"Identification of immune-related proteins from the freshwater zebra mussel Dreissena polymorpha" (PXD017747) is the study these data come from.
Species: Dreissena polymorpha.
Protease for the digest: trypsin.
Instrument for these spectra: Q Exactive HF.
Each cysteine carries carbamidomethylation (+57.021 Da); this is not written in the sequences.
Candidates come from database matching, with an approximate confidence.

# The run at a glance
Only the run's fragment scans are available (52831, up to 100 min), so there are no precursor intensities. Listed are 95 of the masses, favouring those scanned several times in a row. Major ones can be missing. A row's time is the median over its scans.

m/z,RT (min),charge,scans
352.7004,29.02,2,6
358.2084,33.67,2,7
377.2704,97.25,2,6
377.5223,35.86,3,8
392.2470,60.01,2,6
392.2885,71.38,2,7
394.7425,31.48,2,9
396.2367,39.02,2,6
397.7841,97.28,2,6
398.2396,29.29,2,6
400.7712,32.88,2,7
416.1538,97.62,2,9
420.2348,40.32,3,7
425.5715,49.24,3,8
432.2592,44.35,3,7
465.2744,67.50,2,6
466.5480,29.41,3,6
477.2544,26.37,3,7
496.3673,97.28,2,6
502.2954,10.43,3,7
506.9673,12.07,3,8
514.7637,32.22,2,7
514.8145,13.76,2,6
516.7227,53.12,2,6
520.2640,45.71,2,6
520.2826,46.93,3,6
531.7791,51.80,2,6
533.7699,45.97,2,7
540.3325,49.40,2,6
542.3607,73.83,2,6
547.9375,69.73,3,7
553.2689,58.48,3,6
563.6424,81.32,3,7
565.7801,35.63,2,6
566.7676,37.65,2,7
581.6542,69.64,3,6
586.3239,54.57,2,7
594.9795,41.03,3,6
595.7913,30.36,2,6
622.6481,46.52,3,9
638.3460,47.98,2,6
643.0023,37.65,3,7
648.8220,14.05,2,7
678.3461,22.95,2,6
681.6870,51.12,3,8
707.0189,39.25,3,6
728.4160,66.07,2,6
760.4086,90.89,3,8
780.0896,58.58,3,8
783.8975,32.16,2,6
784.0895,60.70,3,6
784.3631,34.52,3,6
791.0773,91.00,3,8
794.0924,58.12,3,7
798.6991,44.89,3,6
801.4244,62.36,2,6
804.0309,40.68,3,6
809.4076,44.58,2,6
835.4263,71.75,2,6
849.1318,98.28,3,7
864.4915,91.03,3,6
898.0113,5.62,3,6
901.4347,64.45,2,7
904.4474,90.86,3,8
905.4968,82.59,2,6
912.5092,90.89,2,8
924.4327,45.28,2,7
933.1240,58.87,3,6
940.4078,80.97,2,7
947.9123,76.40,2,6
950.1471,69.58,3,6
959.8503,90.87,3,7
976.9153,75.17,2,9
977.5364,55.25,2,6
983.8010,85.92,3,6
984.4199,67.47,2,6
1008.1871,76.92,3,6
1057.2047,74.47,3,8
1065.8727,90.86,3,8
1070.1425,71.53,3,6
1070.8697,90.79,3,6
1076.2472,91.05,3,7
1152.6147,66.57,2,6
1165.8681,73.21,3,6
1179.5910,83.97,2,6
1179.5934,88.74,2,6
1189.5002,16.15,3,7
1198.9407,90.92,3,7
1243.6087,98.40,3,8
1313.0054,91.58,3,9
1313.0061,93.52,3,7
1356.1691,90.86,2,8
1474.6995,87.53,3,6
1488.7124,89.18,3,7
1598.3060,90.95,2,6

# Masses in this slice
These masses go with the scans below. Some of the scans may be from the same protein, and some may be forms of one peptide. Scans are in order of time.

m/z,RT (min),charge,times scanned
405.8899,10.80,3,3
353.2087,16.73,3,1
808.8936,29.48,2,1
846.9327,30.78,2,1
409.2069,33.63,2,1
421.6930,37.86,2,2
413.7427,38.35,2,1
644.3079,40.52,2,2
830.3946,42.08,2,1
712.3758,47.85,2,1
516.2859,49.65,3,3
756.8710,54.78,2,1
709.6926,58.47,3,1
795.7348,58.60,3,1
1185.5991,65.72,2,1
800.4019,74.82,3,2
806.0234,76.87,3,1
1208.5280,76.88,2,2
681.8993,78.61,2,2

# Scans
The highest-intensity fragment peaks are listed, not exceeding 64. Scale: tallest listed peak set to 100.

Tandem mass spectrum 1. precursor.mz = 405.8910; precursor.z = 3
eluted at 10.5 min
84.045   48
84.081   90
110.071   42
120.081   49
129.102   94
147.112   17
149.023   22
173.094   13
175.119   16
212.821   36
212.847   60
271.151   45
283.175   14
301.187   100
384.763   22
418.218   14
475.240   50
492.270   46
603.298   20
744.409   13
Fragment annotation: 301.187 y3, 129.102 y1-18, 84.081 immonium K-17, 475.240 b4, 120.081 immonium F, 84.045 immonium Q-17, 271.151 b2, 603.298 b5, 147.112 y1, 283.175 y3-18, 418.218 b3
Peptide: RNFGQSPKPGK [strong, 95%]
From: RRM domain-containing protein (DPMN_105258, A0A9D4H975)

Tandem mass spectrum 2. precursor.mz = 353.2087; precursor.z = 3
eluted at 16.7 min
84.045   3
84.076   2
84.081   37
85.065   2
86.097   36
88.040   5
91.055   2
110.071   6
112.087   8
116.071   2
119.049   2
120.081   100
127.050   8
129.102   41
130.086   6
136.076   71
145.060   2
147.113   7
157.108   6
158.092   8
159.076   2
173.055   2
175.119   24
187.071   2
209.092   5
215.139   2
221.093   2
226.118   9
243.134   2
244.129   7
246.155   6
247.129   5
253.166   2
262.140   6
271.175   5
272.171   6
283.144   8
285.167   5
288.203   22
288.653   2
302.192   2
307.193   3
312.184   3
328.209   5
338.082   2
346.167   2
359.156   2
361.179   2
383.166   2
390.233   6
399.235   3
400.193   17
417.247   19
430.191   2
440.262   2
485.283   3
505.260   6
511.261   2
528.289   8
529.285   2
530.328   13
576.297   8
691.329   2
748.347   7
Fragment annotation: 84.081 immonium K-17, 86.097 immonium L/I, 175.119 y1, 288.203 y2, 417.247 y3, 400.193 b3, 530.328 y4, 112.087 immonium R-17, 158.092 y1-17, 528.289 b4, 157.108 y1-18, 285.167 b2, 271.175 y2-17, 88.040 immonium D, 312.184 b5-18^2, 399.235 y3-18, 84.045 immonium E-18, 383.166 b3-17, 511.261 b4-17
Peptide: RQDKLELR [very strong, 99%]
From: RRM domain-containing protein (DPMN_105258, A0A9D4H975)
Likely co-fragmented peptide: FYGDADKDK [z=3] - 147.113 y1, 262.140 y2, 390.233 y3, 505.260 y4, 576.297 y5, 691.329 y6, 748.347 y7

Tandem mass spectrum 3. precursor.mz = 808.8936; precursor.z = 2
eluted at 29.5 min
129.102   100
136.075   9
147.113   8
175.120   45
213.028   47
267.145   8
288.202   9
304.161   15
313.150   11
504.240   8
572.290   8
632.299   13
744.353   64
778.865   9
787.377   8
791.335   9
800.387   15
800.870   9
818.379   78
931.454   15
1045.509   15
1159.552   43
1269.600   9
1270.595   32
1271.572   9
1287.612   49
Fragment annotation: 818.379 y6, 1287.612 y10, 175.120 y1, 1159.552 y9, 1270.595 y10-17, 931.454 y7, 304.161 y2, 1045.509 y8, 800.387 precursor-17^2, 632.299 y5, 313.150 b3-17, 1269.600 y10-18, 504.240 y4
Peptide: NSKQNNIWQAEER [very strong, 99%]
From: Galectin (DPMN_130760, A0A9D4H5P5)

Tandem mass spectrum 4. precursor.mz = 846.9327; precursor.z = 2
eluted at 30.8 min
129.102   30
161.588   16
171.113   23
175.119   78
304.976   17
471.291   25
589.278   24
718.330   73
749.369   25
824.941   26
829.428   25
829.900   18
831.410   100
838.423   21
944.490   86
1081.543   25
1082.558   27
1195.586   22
Fragment annotation: 831.410 y6, 944.490 y7, 175.119 y1, 718.330 y5, 749.369 b7, 1081.543 y8, 589.278 y4, 171.113 b2, 1195.586 y9, 838.423 precursor-17^2
Peptide: VAVNNNHLLEYNHR [very strong, 99%]
From: Galectin (DPMN_130760, A0A9D4H5P5)

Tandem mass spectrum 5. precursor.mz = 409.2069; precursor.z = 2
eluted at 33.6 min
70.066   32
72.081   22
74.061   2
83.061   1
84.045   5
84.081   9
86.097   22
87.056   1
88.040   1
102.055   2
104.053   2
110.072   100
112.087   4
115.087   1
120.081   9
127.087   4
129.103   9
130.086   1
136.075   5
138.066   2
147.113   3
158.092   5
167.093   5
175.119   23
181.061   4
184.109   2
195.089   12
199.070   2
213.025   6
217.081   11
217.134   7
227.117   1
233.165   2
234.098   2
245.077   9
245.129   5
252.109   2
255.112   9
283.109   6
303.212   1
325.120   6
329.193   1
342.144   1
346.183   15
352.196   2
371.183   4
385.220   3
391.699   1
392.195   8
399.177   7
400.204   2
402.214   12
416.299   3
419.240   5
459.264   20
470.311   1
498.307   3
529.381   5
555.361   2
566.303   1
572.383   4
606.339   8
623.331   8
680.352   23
Fragment annotation: 110.072 immonium H, 70.066 immonium P, 680.352 y6, 175.119 y1, 402.214 y3-17, 195.089 b2, 120.081 immonium F, 623.331 y5, 392.195 int. FPF, 217.134 int. FP-28, 399.177 b4, 245.129 int. FP, 167.093 a2, 419.240 y3, 158.092 y1-17, 112.087 immonium R-17, 371.183 a4, 400.204 precursor-18^2, 252.109 b3, 234.098 b3-18, 566.303 y4
Peptide: HGGFPFR [strong, 90%]
From: Galectin (DPMN_130760, A0A9D4H5P5)

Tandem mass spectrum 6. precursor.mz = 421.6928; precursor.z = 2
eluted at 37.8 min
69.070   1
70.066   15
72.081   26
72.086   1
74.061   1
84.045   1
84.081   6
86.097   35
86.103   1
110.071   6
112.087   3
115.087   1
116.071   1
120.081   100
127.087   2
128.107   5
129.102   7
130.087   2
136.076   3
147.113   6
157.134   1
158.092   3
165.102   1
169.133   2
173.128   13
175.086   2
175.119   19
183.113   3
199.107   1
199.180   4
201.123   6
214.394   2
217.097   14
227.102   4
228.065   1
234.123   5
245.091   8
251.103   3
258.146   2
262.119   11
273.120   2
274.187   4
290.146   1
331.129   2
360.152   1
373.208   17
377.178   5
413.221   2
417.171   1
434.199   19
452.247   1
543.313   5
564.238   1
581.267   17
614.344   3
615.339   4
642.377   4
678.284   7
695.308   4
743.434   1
Fragment annotation: 120.081 immonium F, 175.119 y1, 434.199 y4, 581.267 y5, 262.119 b2, 245.091 b2-17, 678.284 y6-17, 377.178 y3, 234.123 a2, 695.308 y6, 112.087 immonium R-17, 158.092 y1-17, 273.120 y2-17, 360.152 y3-17, 564.238 y5-17, 290.146 y2, 417.171 y4-17
Peptide: FNFGSDR [very strong, 99%]
From: Galectin (DPMN_130760, A0A9D4H5P5)

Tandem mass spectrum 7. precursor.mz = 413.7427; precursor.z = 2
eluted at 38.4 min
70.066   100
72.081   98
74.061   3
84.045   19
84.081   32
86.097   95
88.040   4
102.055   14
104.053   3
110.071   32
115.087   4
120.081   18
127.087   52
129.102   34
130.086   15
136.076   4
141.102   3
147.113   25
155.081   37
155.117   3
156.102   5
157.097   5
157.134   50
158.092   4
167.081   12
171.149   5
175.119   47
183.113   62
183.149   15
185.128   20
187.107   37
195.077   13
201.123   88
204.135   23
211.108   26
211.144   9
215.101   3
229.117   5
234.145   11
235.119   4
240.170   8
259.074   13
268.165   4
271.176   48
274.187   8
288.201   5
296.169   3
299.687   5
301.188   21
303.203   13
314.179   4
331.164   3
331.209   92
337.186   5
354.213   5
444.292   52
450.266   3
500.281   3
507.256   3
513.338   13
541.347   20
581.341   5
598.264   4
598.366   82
Fragment annotation: 70.066 immonium P, 72.081 immonium V, 86.097 immonium L/I, 331.209 y3, 201.123 a2, 598.366 y6, 127.087 int. GP-28, 444.292 y4, 271.176 y5^2, 175.119 y1, 155.081 int. GP, 129.102 int. VG-28, 211.108 b2-18, 541.347 y5, 84.045 immonium E-18, 183.149 int. PL-28, 102.055 a1, 211.144 int. PL, 274.187 y2, 299.687 y6^2, 229.117 b2, 581.341 y6-17, 157.097 int. VG, 158.092 y1-17, 314.179 y3-17, 268.165 int. GPL
Peptide: EVGPLGVR [very strong, 99%]
From: Uncharacterized protein (DPMN_146427, A0A9D4FAA5)

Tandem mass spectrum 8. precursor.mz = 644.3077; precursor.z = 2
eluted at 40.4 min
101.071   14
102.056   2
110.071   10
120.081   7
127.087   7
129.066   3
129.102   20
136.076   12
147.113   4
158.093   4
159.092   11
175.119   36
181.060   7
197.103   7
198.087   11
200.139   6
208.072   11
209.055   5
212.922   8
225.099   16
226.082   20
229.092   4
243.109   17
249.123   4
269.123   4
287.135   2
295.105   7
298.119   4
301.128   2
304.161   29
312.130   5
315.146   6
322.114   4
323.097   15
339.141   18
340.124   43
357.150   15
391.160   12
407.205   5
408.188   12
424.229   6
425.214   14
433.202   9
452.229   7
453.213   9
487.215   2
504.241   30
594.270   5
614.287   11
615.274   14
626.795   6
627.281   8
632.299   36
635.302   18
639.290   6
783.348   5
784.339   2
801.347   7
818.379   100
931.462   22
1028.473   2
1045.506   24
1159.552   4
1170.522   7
Relative to scan 3, this peptide measures about 329.17 Da lighter. The peaks in common include that scan's y1, y2, y4, y5, y6, y7, y8 and y9.
Fragment annotation: 818.379 y6, 340.124 b3-17, 175.119 y1, 632.299 y5, 504.241 y4, 304.161 y2, 1045.506 y8, 931.462 y7, 226.082 b2-17, 339.141 b3-18, 635.302 precursor-18^2, 243.109 b2, 225.099 b2-18, 357.150 b3, 101.071 a1, 615.274 y5-17, 159.092 immonium W, 614.287 y5-18, 433.202 y3, 453.213 b4-17, 801.347 y6-17, 452.229 b4-18, 639.290 b5-17, 315.146 int. WQ, 1159.552 y9, 158.093 y1-17, 229.092 int. NN, 287.135 y2-17, 1028.473 y8-17, 487.215 y4-17, 102.056 immonium E
Peptide: QNNIWQAEER [very strong, 99%]
From: Galectin (DPMN_130760, A0A9D4H5P5)

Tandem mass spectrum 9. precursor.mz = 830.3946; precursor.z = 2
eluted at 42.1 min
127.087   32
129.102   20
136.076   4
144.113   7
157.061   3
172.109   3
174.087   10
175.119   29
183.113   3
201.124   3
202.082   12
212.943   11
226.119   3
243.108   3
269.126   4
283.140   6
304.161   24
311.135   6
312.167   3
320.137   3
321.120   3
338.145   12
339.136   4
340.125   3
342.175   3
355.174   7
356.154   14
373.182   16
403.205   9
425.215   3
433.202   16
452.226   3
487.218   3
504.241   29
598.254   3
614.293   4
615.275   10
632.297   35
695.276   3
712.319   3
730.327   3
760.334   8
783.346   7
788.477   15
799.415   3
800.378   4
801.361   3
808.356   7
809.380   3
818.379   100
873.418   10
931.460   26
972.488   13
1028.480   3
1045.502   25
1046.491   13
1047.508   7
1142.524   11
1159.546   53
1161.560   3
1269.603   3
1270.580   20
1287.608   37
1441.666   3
Compared with scan 3, the neutral mass is about 43.00 Da heavier. Shared peaks include scan 3's y2, y4, y5, y6, y7, y8, y9 and y10.
Fragment annotation: 818.379 y6, 1159.546 y9, 1287.608 y10, 632.297 y5, 504.241 y4, 175.119 y1, 931.460 y7, 1045.502 y8, 304.161 y2, 1270.580 y10-17, 433.202 y3, 373.182 b3, 356.154 b3-17, 202.082 b2, 1142.524 y9-17, 615.275 b5, 174.087 a2, 355.174 b3-18, 614.293 b10^2, 342.175 int. NNI, 243.108 int. QN, 1028.480 b8, 487.218 y4-17, 1441.666 y11-17, 598.254 b5-17, 801.361 y6-17, 1269.603 y10-18
Peptide: NSK[Carbamyl]QNNIWQAEER [strong, 90%]
From: Galectin (DPMN_130760, A0A9D4H5P5)

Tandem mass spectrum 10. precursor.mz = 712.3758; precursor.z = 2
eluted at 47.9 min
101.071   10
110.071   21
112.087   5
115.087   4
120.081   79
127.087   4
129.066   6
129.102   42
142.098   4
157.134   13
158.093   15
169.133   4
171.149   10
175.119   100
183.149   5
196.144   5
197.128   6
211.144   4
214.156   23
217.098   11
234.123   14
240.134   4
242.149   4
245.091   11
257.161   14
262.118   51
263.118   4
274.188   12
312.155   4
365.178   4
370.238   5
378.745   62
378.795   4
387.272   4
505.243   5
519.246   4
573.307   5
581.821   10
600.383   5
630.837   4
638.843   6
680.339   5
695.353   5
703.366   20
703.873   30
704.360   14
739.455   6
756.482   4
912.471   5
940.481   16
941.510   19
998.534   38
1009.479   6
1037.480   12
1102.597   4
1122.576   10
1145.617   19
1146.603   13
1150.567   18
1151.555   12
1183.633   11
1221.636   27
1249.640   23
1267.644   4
Fragment annotation: 175.119 y1, 120.081 immonium F, 378.745 y6^2, 262.118 b2, 998.534 y9-17, 703.873 precursor-18^2 13C, 1221.636 a11, 1249.640 b11, 703.366 precursor-18^2, 1145.617 y10-17, 941.510 y8-17, 1150.567 b10, 158.093 y1-17, 234.123 a2, 257.161 y2-17, 1037.480 b9, 274.188 y2, 245.091 b2-17, 581.821 y10^2, 1122.576 a10, 739.455 y6-17, 638.843 y11^2, 600.383 y5, 112.087 immonium R-17, 573.307 y10-17^2, 387.272 y3, 519.246 b9^2, 756.482 y6
Peptide: FNFGSDRNVIVR [very strong, 99%]
From: Galectin (DPMN_130760, A0A9D4H5P5)

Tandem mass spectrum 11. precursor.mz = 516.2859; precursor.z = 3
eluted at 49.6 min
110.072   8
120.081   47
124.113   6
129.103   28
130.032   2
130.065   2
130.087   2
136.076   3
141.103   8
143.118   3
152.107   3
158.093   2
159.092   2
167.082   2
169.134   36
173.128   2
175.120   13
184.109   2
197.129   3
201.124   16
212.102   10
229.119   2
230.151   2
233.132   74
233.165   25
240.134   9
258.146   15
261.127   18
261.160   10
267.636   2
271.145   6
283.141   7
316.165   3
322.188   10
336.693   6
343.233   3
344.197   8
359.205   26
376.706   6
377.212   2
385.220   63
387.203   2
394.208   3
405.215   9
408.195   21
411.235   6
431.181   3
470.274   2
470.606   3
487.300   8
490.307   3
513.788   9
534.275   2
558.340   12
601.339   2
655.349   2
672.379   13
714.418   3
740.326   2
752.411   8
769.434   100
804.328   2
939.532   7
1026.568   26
Fragment annotation: 769.434 y7, 233.132 a2, 385.220 y7^2, 120.081 immonium F, 359.205 y3, 1026.568 y10, 233.165 int. IF-28, 408.195 b3, 261.127 b2, 201.124 int. IS, 258.146 int. ISG, 175.120 y1, 672.379 y6, 558.340 y5, 212.102 int. PN, 261.160 int. IF, 240.134 int. ISG-18, 405.215 int. FISG, 513.788 y10^2, 487.300 y4, 752.411 y7-17, 344.197 b3-64, 283.141 int. PNA, 939.532 y9, 376.706 y7-17^2, 411.235 int. PNAK, 336.693 y6^2, 197.129 b2-64, 714.418 b7-64, 470.274 y9^2, 601.339 b6-64, 158.093 y1-17, 655.349 y6-17, 184.109 int. PN-28, 173.128 int. IS-28
Peptide: M[Oxidation]IFISGIPNAKPSR [very strong, 99%]
From: Galectin (DPMN_130760, A0A9D4H5P5)

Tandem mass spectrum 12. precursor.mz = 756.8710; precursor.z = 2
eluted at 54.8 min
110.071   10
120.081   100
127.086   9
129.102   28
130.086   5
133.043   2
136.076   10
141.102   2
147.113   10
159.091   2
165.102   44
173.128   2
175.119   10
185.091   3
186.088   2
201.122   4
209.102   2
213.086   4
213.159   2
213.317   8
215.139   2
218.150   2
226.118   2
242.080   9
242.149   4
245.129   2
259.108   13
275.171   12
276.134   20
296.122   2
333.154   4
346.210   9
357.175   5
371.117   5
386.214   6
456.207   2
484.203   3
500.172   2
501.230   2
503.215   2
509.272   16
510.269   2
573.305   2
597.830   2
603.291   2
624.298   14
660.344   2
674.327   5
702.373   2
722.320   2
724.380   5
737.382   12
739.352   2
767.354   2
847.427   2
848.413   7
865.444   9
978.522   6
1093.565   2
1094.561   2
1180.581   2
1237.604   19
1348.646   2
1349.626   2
Fragment annotation: 120.081 immonium F, 129.102 y1-18, 276.134 b2, 1237.604 y12, 509.272 y5, 624.298 y6, 259.108 b2-17, 275.171 y3, 737.382 y7, 147.113 y1, 136.076 immonium Y, 865.444 y8, 346.210 y4, 848.413 y8-17, 978.522 y9, 674.327 y13-18^2, 357.175 int. DLQ, 130.086 y1-17, 333.154 b3, 201.122 y2-17, 242.149 int. LQ, 1180.581 y11, 186.088 int. QG, 1348.646 y13-17, 218.150 y2, 847.427 y8-18
Peptide: FQGSDLQIDYAGAK [very strong, 99%]
From: RRM domain-containing protein (DPMN_105258, A0A9D4H975)

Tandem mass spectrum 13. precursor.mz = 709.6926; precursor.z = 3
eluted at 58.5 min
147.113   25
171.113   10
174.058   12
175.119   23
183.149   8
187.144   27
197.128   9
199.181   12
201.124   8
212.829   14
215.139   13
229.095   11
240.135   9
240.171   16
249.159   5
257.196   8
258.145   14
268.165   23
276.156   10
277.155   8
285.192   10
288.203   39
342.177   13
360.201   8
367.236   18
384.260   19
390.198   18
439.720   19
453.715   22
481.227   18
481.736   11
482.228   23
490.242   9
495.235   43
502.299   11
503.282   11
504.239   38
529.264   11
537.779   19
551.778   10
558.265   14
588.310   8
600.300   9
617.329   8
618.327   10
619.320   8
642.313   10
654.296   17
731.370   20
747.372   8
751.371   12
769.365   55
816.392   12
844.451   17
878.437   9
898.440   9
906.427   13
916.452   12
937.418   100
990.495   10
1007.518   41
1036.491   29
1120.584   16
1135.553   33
Fragment annotation: 769.365 b6, 495.235 b8-18^2, 1007.518 y8, 504.239 b8^2, 147.113 y1, 453.715 b7^2, 731.370 y6, 390.198 y3, 844.451 y7, 1120.584 y9, 258.145 y2-18, 558.265 b4, 342.177 int. INN, 906.427 b7, 174.058 b1, 503.282 y4, 642.313 b10^2, 276.156 y2, 990.495 y8-17, 551.778 b9-18^2, 600.300 y5-17, 747.372 b12-17^2, 617.329 y5
Peptide: [Acetyl]-MDIRPNHTIYINNLNEK [very strong, 99%]
From: RRM domain-containing protein (DPMN_011641, A0A9D4S238)

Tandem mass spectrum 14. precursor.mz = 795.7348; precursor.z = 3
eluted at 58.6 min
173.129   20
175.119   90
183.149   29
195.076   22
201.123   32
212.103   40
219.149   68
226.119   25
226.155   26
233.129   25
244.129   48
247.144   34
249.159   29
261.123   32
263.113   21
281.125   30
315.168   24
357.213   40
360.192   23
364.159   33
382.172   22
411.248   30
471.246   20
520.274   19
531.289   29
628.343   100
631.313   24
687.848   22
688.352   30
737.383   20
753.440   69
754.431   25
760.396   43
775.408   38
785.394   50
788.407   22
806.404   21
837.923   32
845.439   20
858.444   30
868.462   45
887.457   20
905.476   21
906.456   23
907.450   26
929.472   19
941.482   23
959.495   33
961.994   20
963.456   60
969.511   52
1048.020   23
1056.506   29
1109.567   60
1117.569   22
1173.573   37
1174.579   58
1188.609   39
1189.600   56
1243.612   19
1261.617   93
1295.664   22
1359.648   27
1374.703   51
Fragment annotation: 175.119 y1, 753.440 y7, 1109.567 y11-64, 969.511 y9, 785.394 y15^2, 244.129 int. SVG, 868.462 y8, 357.213 int. ISVG, 212.103 b2, 1173.573 y11, 281.125 b3-18, 411.248 y3, 1056.506 b21^2, 1359.648 y13, 226.119 int. SVG-18, 360.192 int. PYV, 382.172 b4-18, 195.076 b2-17, 1295.664 y13-64
Peptide: NPSTPYVGPISVGM[Oxidation]TDGATIHVR [strong, 90%]
From: Galectin (DPMN_130760, A0A9D4H5P5)

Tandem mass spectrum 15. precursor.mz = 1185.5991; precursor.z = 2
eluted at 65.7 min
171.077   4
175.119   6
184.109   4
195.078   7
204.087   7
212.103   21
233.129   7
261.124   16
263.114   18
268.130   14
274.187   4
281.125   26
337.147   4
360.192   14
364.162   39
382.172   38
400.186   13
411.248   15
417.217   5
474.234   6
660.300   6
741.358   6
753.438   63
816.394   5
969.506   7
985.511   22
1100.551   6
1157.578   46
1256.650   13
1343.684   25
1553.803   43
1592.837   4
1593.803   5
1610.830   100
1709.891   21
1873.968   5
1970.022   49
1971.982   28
Fragment annotation: 1610.830 y16, 753.438 y7, 1970.022 y19, 1157.578 y11, 1553.803 y15, 382.172 b4-18, 281.125 b3-18, 1343.684 y13, 985.511 y19^2, 212.103 b2, 1709.891 y17, 261.124 int. PY, 411.248 y3, 360.192 int. PYV, 1256.650 y12, 400.186 b4, 969.506 y9, 195.078 b2-17, 233.129 int. PY-28, 175.119 y1, 741.358 b7-18, 1100.551 y10, 660.300 b6, 417.217 int. PYVG, 816.394 b8, 1593.803 y16-17, 274.187 y2, 1592.837 y16-18, 184.109 a2
Peptide: NPSTPYVGPISVGMTDGATIHVR selected as M+1 [very strong, 99%]
From: Galectin (DPMN_130760, A0A9D4H5P5)

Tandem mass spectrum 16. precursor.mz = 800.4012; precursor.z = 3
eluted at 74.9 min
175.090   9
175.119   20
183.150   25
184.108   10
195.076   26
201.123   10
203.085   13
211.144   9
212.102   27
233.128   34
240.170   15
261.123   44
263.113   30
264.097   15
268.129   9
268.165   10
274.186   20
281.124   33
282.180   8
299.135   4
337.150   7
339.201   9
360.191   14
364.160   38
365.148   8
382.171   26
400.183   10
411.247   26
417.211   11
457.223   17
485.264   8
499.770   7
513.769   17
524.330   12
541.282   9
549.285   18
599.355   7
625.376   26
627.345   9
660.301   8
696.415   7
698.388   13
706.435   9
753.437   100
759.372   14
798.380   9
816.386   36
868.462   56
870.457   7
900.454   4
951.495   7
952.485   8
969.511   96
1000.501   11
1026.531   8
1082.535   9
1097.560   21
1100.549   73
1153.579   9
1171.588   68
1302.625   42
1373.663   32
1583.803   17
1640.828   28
Fragment annotation: none made
Peptide: no peptide assigned

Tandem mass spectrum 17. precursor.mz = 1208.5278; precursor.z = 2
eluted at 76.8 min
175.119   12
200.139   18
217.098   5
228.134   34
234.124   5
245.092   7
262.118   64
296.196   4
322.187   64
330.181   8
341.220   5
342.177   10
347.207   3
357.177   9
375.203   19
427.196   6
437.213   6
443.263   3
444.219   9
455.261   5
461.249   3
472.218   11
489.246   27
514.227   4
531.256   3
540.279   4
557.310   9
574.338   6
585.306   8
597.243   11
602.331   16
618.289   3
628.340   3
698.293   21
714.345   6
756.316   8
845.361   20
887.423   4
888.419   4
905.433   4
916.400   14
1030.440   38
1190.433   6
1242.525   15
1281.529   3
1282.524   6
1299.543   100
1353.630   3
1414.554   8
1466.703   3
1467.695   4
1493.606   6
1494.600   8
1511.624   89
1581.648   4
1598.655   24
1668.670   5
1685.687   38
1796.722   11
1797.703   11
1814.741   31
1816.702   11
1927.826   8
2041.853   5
Fragment annotation: 1299.543 y11, 1511.624 y13, 262.118 b2, 322.187 y2, 1030.440 y8, 1685.687 y15, 228.134 int. NI, 1814.741 y16, 489.246 b4, 1598.655 y14, 698.293 y5, 845.361 y6, 375.203 b3, 200.139 int. NI-28, 602.331 b5, 1242.525 y10, 916.400 y7, 175.119 y1, 1797.703 y16-17, 472.218 b4-17, 1796.722 y16-18, 597.243 y4, 342.177 int. NIN, 357.177 int. NIE, 756.316 y13^2, 585.306 b5-17, 1927.826 y17, 1494.600 y13-17, 245.092 b2-17, 437.213 y3, 1493.606 y13-18, 1282.524 y11-17, 574.338 a5, 714.345 b6-17, 2041.853 y18, 1668.670 y15-17, 341.220 int. INI, 234.124 a2, 455.261 int. NINI, 905.433 b8, 887.423 b8-18, 461.249 a4, 1281.529 y11-18, 347.207 a3
Peptide: FNINIESSPDGPDNAFTCDFR [very strong, 99%]
From: Galectin (DPMN_130760, A0A9D4H5P5)

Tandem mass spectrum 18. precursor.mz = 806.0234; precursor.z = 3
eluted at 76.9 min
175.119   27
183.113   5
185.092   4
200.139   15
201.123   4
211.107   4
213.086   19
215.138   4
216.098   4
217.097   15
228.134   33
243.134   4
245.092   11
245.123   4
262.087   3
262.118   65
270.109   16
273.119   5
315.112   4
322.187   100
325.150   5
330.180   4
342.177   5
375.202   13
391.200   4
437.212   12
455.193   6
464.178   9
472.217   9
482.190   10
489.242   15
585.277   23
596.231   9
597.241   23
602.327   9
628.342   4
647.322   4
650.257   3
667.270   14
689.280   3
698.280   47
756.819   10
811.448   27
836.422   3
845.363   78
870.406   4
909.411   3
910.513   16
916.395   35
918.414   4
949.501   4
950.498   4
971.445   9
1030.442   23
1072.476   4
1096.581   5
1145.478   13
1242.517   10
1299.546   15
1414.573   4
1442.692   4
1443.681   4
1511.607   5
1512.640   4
Same neutral mass as scan 17, in a different charge state and at about the same time. The peaks in common include scan 17's y4, y5, y6, y7, y8, y10, y11 and y13.
Fragment annotation: 322.187 y2, 845.363 y6, 262.118 b2, 698.280 y5, 916.395 y7, 228.134 int. NI, 175.119 y1, 597.241 y4, 1030.442 y8, 213.086 int. PD, 270.109 int. PDG, 200.139 int. NI-28, 1299.546 y11, 489.242 b4, 1145.478 y9, 375.202 b3, 437.212 y3, 245.092 b2-17, 1242.517 y10, 482.190 int. PDGPD, 596.231 int. PDGPDN, 472.217 b4-17, 602.327 b5, 1511.607 y13, 342.177 int. NIN, 215.138 int. IE-28, 1414.573 y12, 185.092 int. SP, 243.134 int. IE, 262.087 int. TC
Peptide: FNINIESSPDGPDNAFTCDFR [very strong, 99%]
From: Galectin (DPMN_130760, A0A9D4H5P5)

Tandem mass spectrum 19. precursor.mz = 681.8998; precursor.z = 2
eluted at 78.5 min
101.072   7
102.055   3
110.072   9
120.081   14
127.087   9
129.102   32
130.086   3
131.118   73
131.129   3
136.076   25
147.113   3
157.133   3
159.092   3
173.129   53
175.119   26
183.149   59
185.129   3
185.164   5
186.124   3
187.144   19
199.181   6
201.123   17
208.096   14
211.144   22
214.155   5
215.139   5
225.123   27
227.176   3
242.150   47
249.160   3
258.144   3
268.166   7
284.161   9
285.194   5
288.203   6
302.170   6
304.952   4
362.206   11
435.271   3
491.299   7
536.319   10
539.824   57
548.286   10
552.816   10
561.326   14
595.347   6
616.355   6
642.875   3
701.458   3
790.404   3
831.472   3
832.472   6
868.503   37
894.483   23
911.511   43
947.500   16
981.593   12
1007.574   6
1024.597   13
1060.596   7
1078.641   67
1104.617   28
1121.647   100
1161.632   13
Fragment annotation: 1121.647 y9, 242.150 b2, 911.511 y7, 1104.617 y9-17, 225.123 b2-17, 175.119 y1, 894.483 y7-17, 561.326 y9^2, 120.081 immonium F, 1024.597 y8, 362.206 int. TFL, 536.319 y4, 552.816 y9-17^2, 491.299 b5-18, 101.072 immonium Q, 268.166 int. PLG, 288.203 y2, 1007.574 y8-17, 616.355 y10-18^2, 214.155 a2, 435.271 y3
Peptide: LQPLGK[Carbamyl]FTFLR [strong, 90%]
From: Galectin (DPMN_130760, A0A9D4H5P5)

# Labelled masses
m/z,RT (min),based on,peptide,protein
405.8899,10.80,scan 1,RNFGQSPKPGK,RRM domain-containing protein (A0A9D4H975)
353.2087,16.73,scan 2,RQDKLELR,RRM domain-containing protein (A0A9D4H975)
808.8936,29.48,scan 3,NSKQNNIWQAEER,Galectin (A0A9D4H5P5)
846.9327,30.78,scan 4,VAVNNNHLLEYNHR,Galectin (A0A9D4H5P5)
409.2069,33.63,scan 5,HGGFPFR,Galectin (A0A9D4H5P5)
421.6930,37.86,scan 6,FNFGSDR,Galectin (A0A9D4H5P5)
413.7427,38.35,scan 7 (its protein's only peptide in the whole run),EVGPLGVR,Uncharacterized protein (A0A9D4FAA5) (rests on one peptide)
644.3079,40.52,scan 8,QNNIWQAEER,Galectin (A0A9D4H5P5)
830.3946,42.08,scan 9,NSK[Carbamyl]QNNIWQAEER,Galectin (A0A9D4H5P5)
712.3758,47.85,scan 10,FNFGSDRNVIVR,Galectin (A0A9D4H5P5)
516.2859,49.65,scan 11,M[Oxidation]IFISGIPNAKPSR,Galectin (A0A9D4H5P5)
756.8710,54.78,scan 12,FQGSDLQIDYAGAK,RRM domain-containing protein (A0A9D4H975)
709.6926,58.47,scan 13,[Acetyl]-MDIRPNHTIYINNLNEK,RRM domain-containing protein (A0A9D4S238)
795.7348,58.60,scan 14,NPSTPYVGPISVGM[Oxidation]TDGATIHVR,Galectin (A0A9D4H5P5)
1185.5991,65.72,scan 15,NPSTPYVGPISVGMTDGATIHVR selected as M+1,Galectin (A0A9D4H5P5)
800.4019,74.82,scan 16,unassigned,-
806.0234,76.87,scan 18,FNINIESSPDGPDNAFTCDFR,Galectin (A0A9D4H5P5)
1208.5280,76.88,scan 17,FNINIESSPDGPDNAFTCDFR,Galectin (A0A9D4H5P5)
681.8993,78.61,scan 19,LQPLGK[Carbamyl]FTFLR,Galectin (A0A9D4H5P5)

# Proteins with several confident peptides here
- Scans 1, 2 and 12: 3 peptides of RRM domain-containing protein (DPMN_105258, A0A9D4H975). These scans cover residues 47-57, 179-186 and 276-289 of its 575 residues.
- Scans 3, 4, 5, 6, 8, 9, 10, 11, 14, 15, 17, 18 and 19: 10 peptides of Galectin (DPMN_130760, A0A9D4H5P5). These scans cover residues 7-29, 84-90, 185-244 and 270-294 of its 307 residues.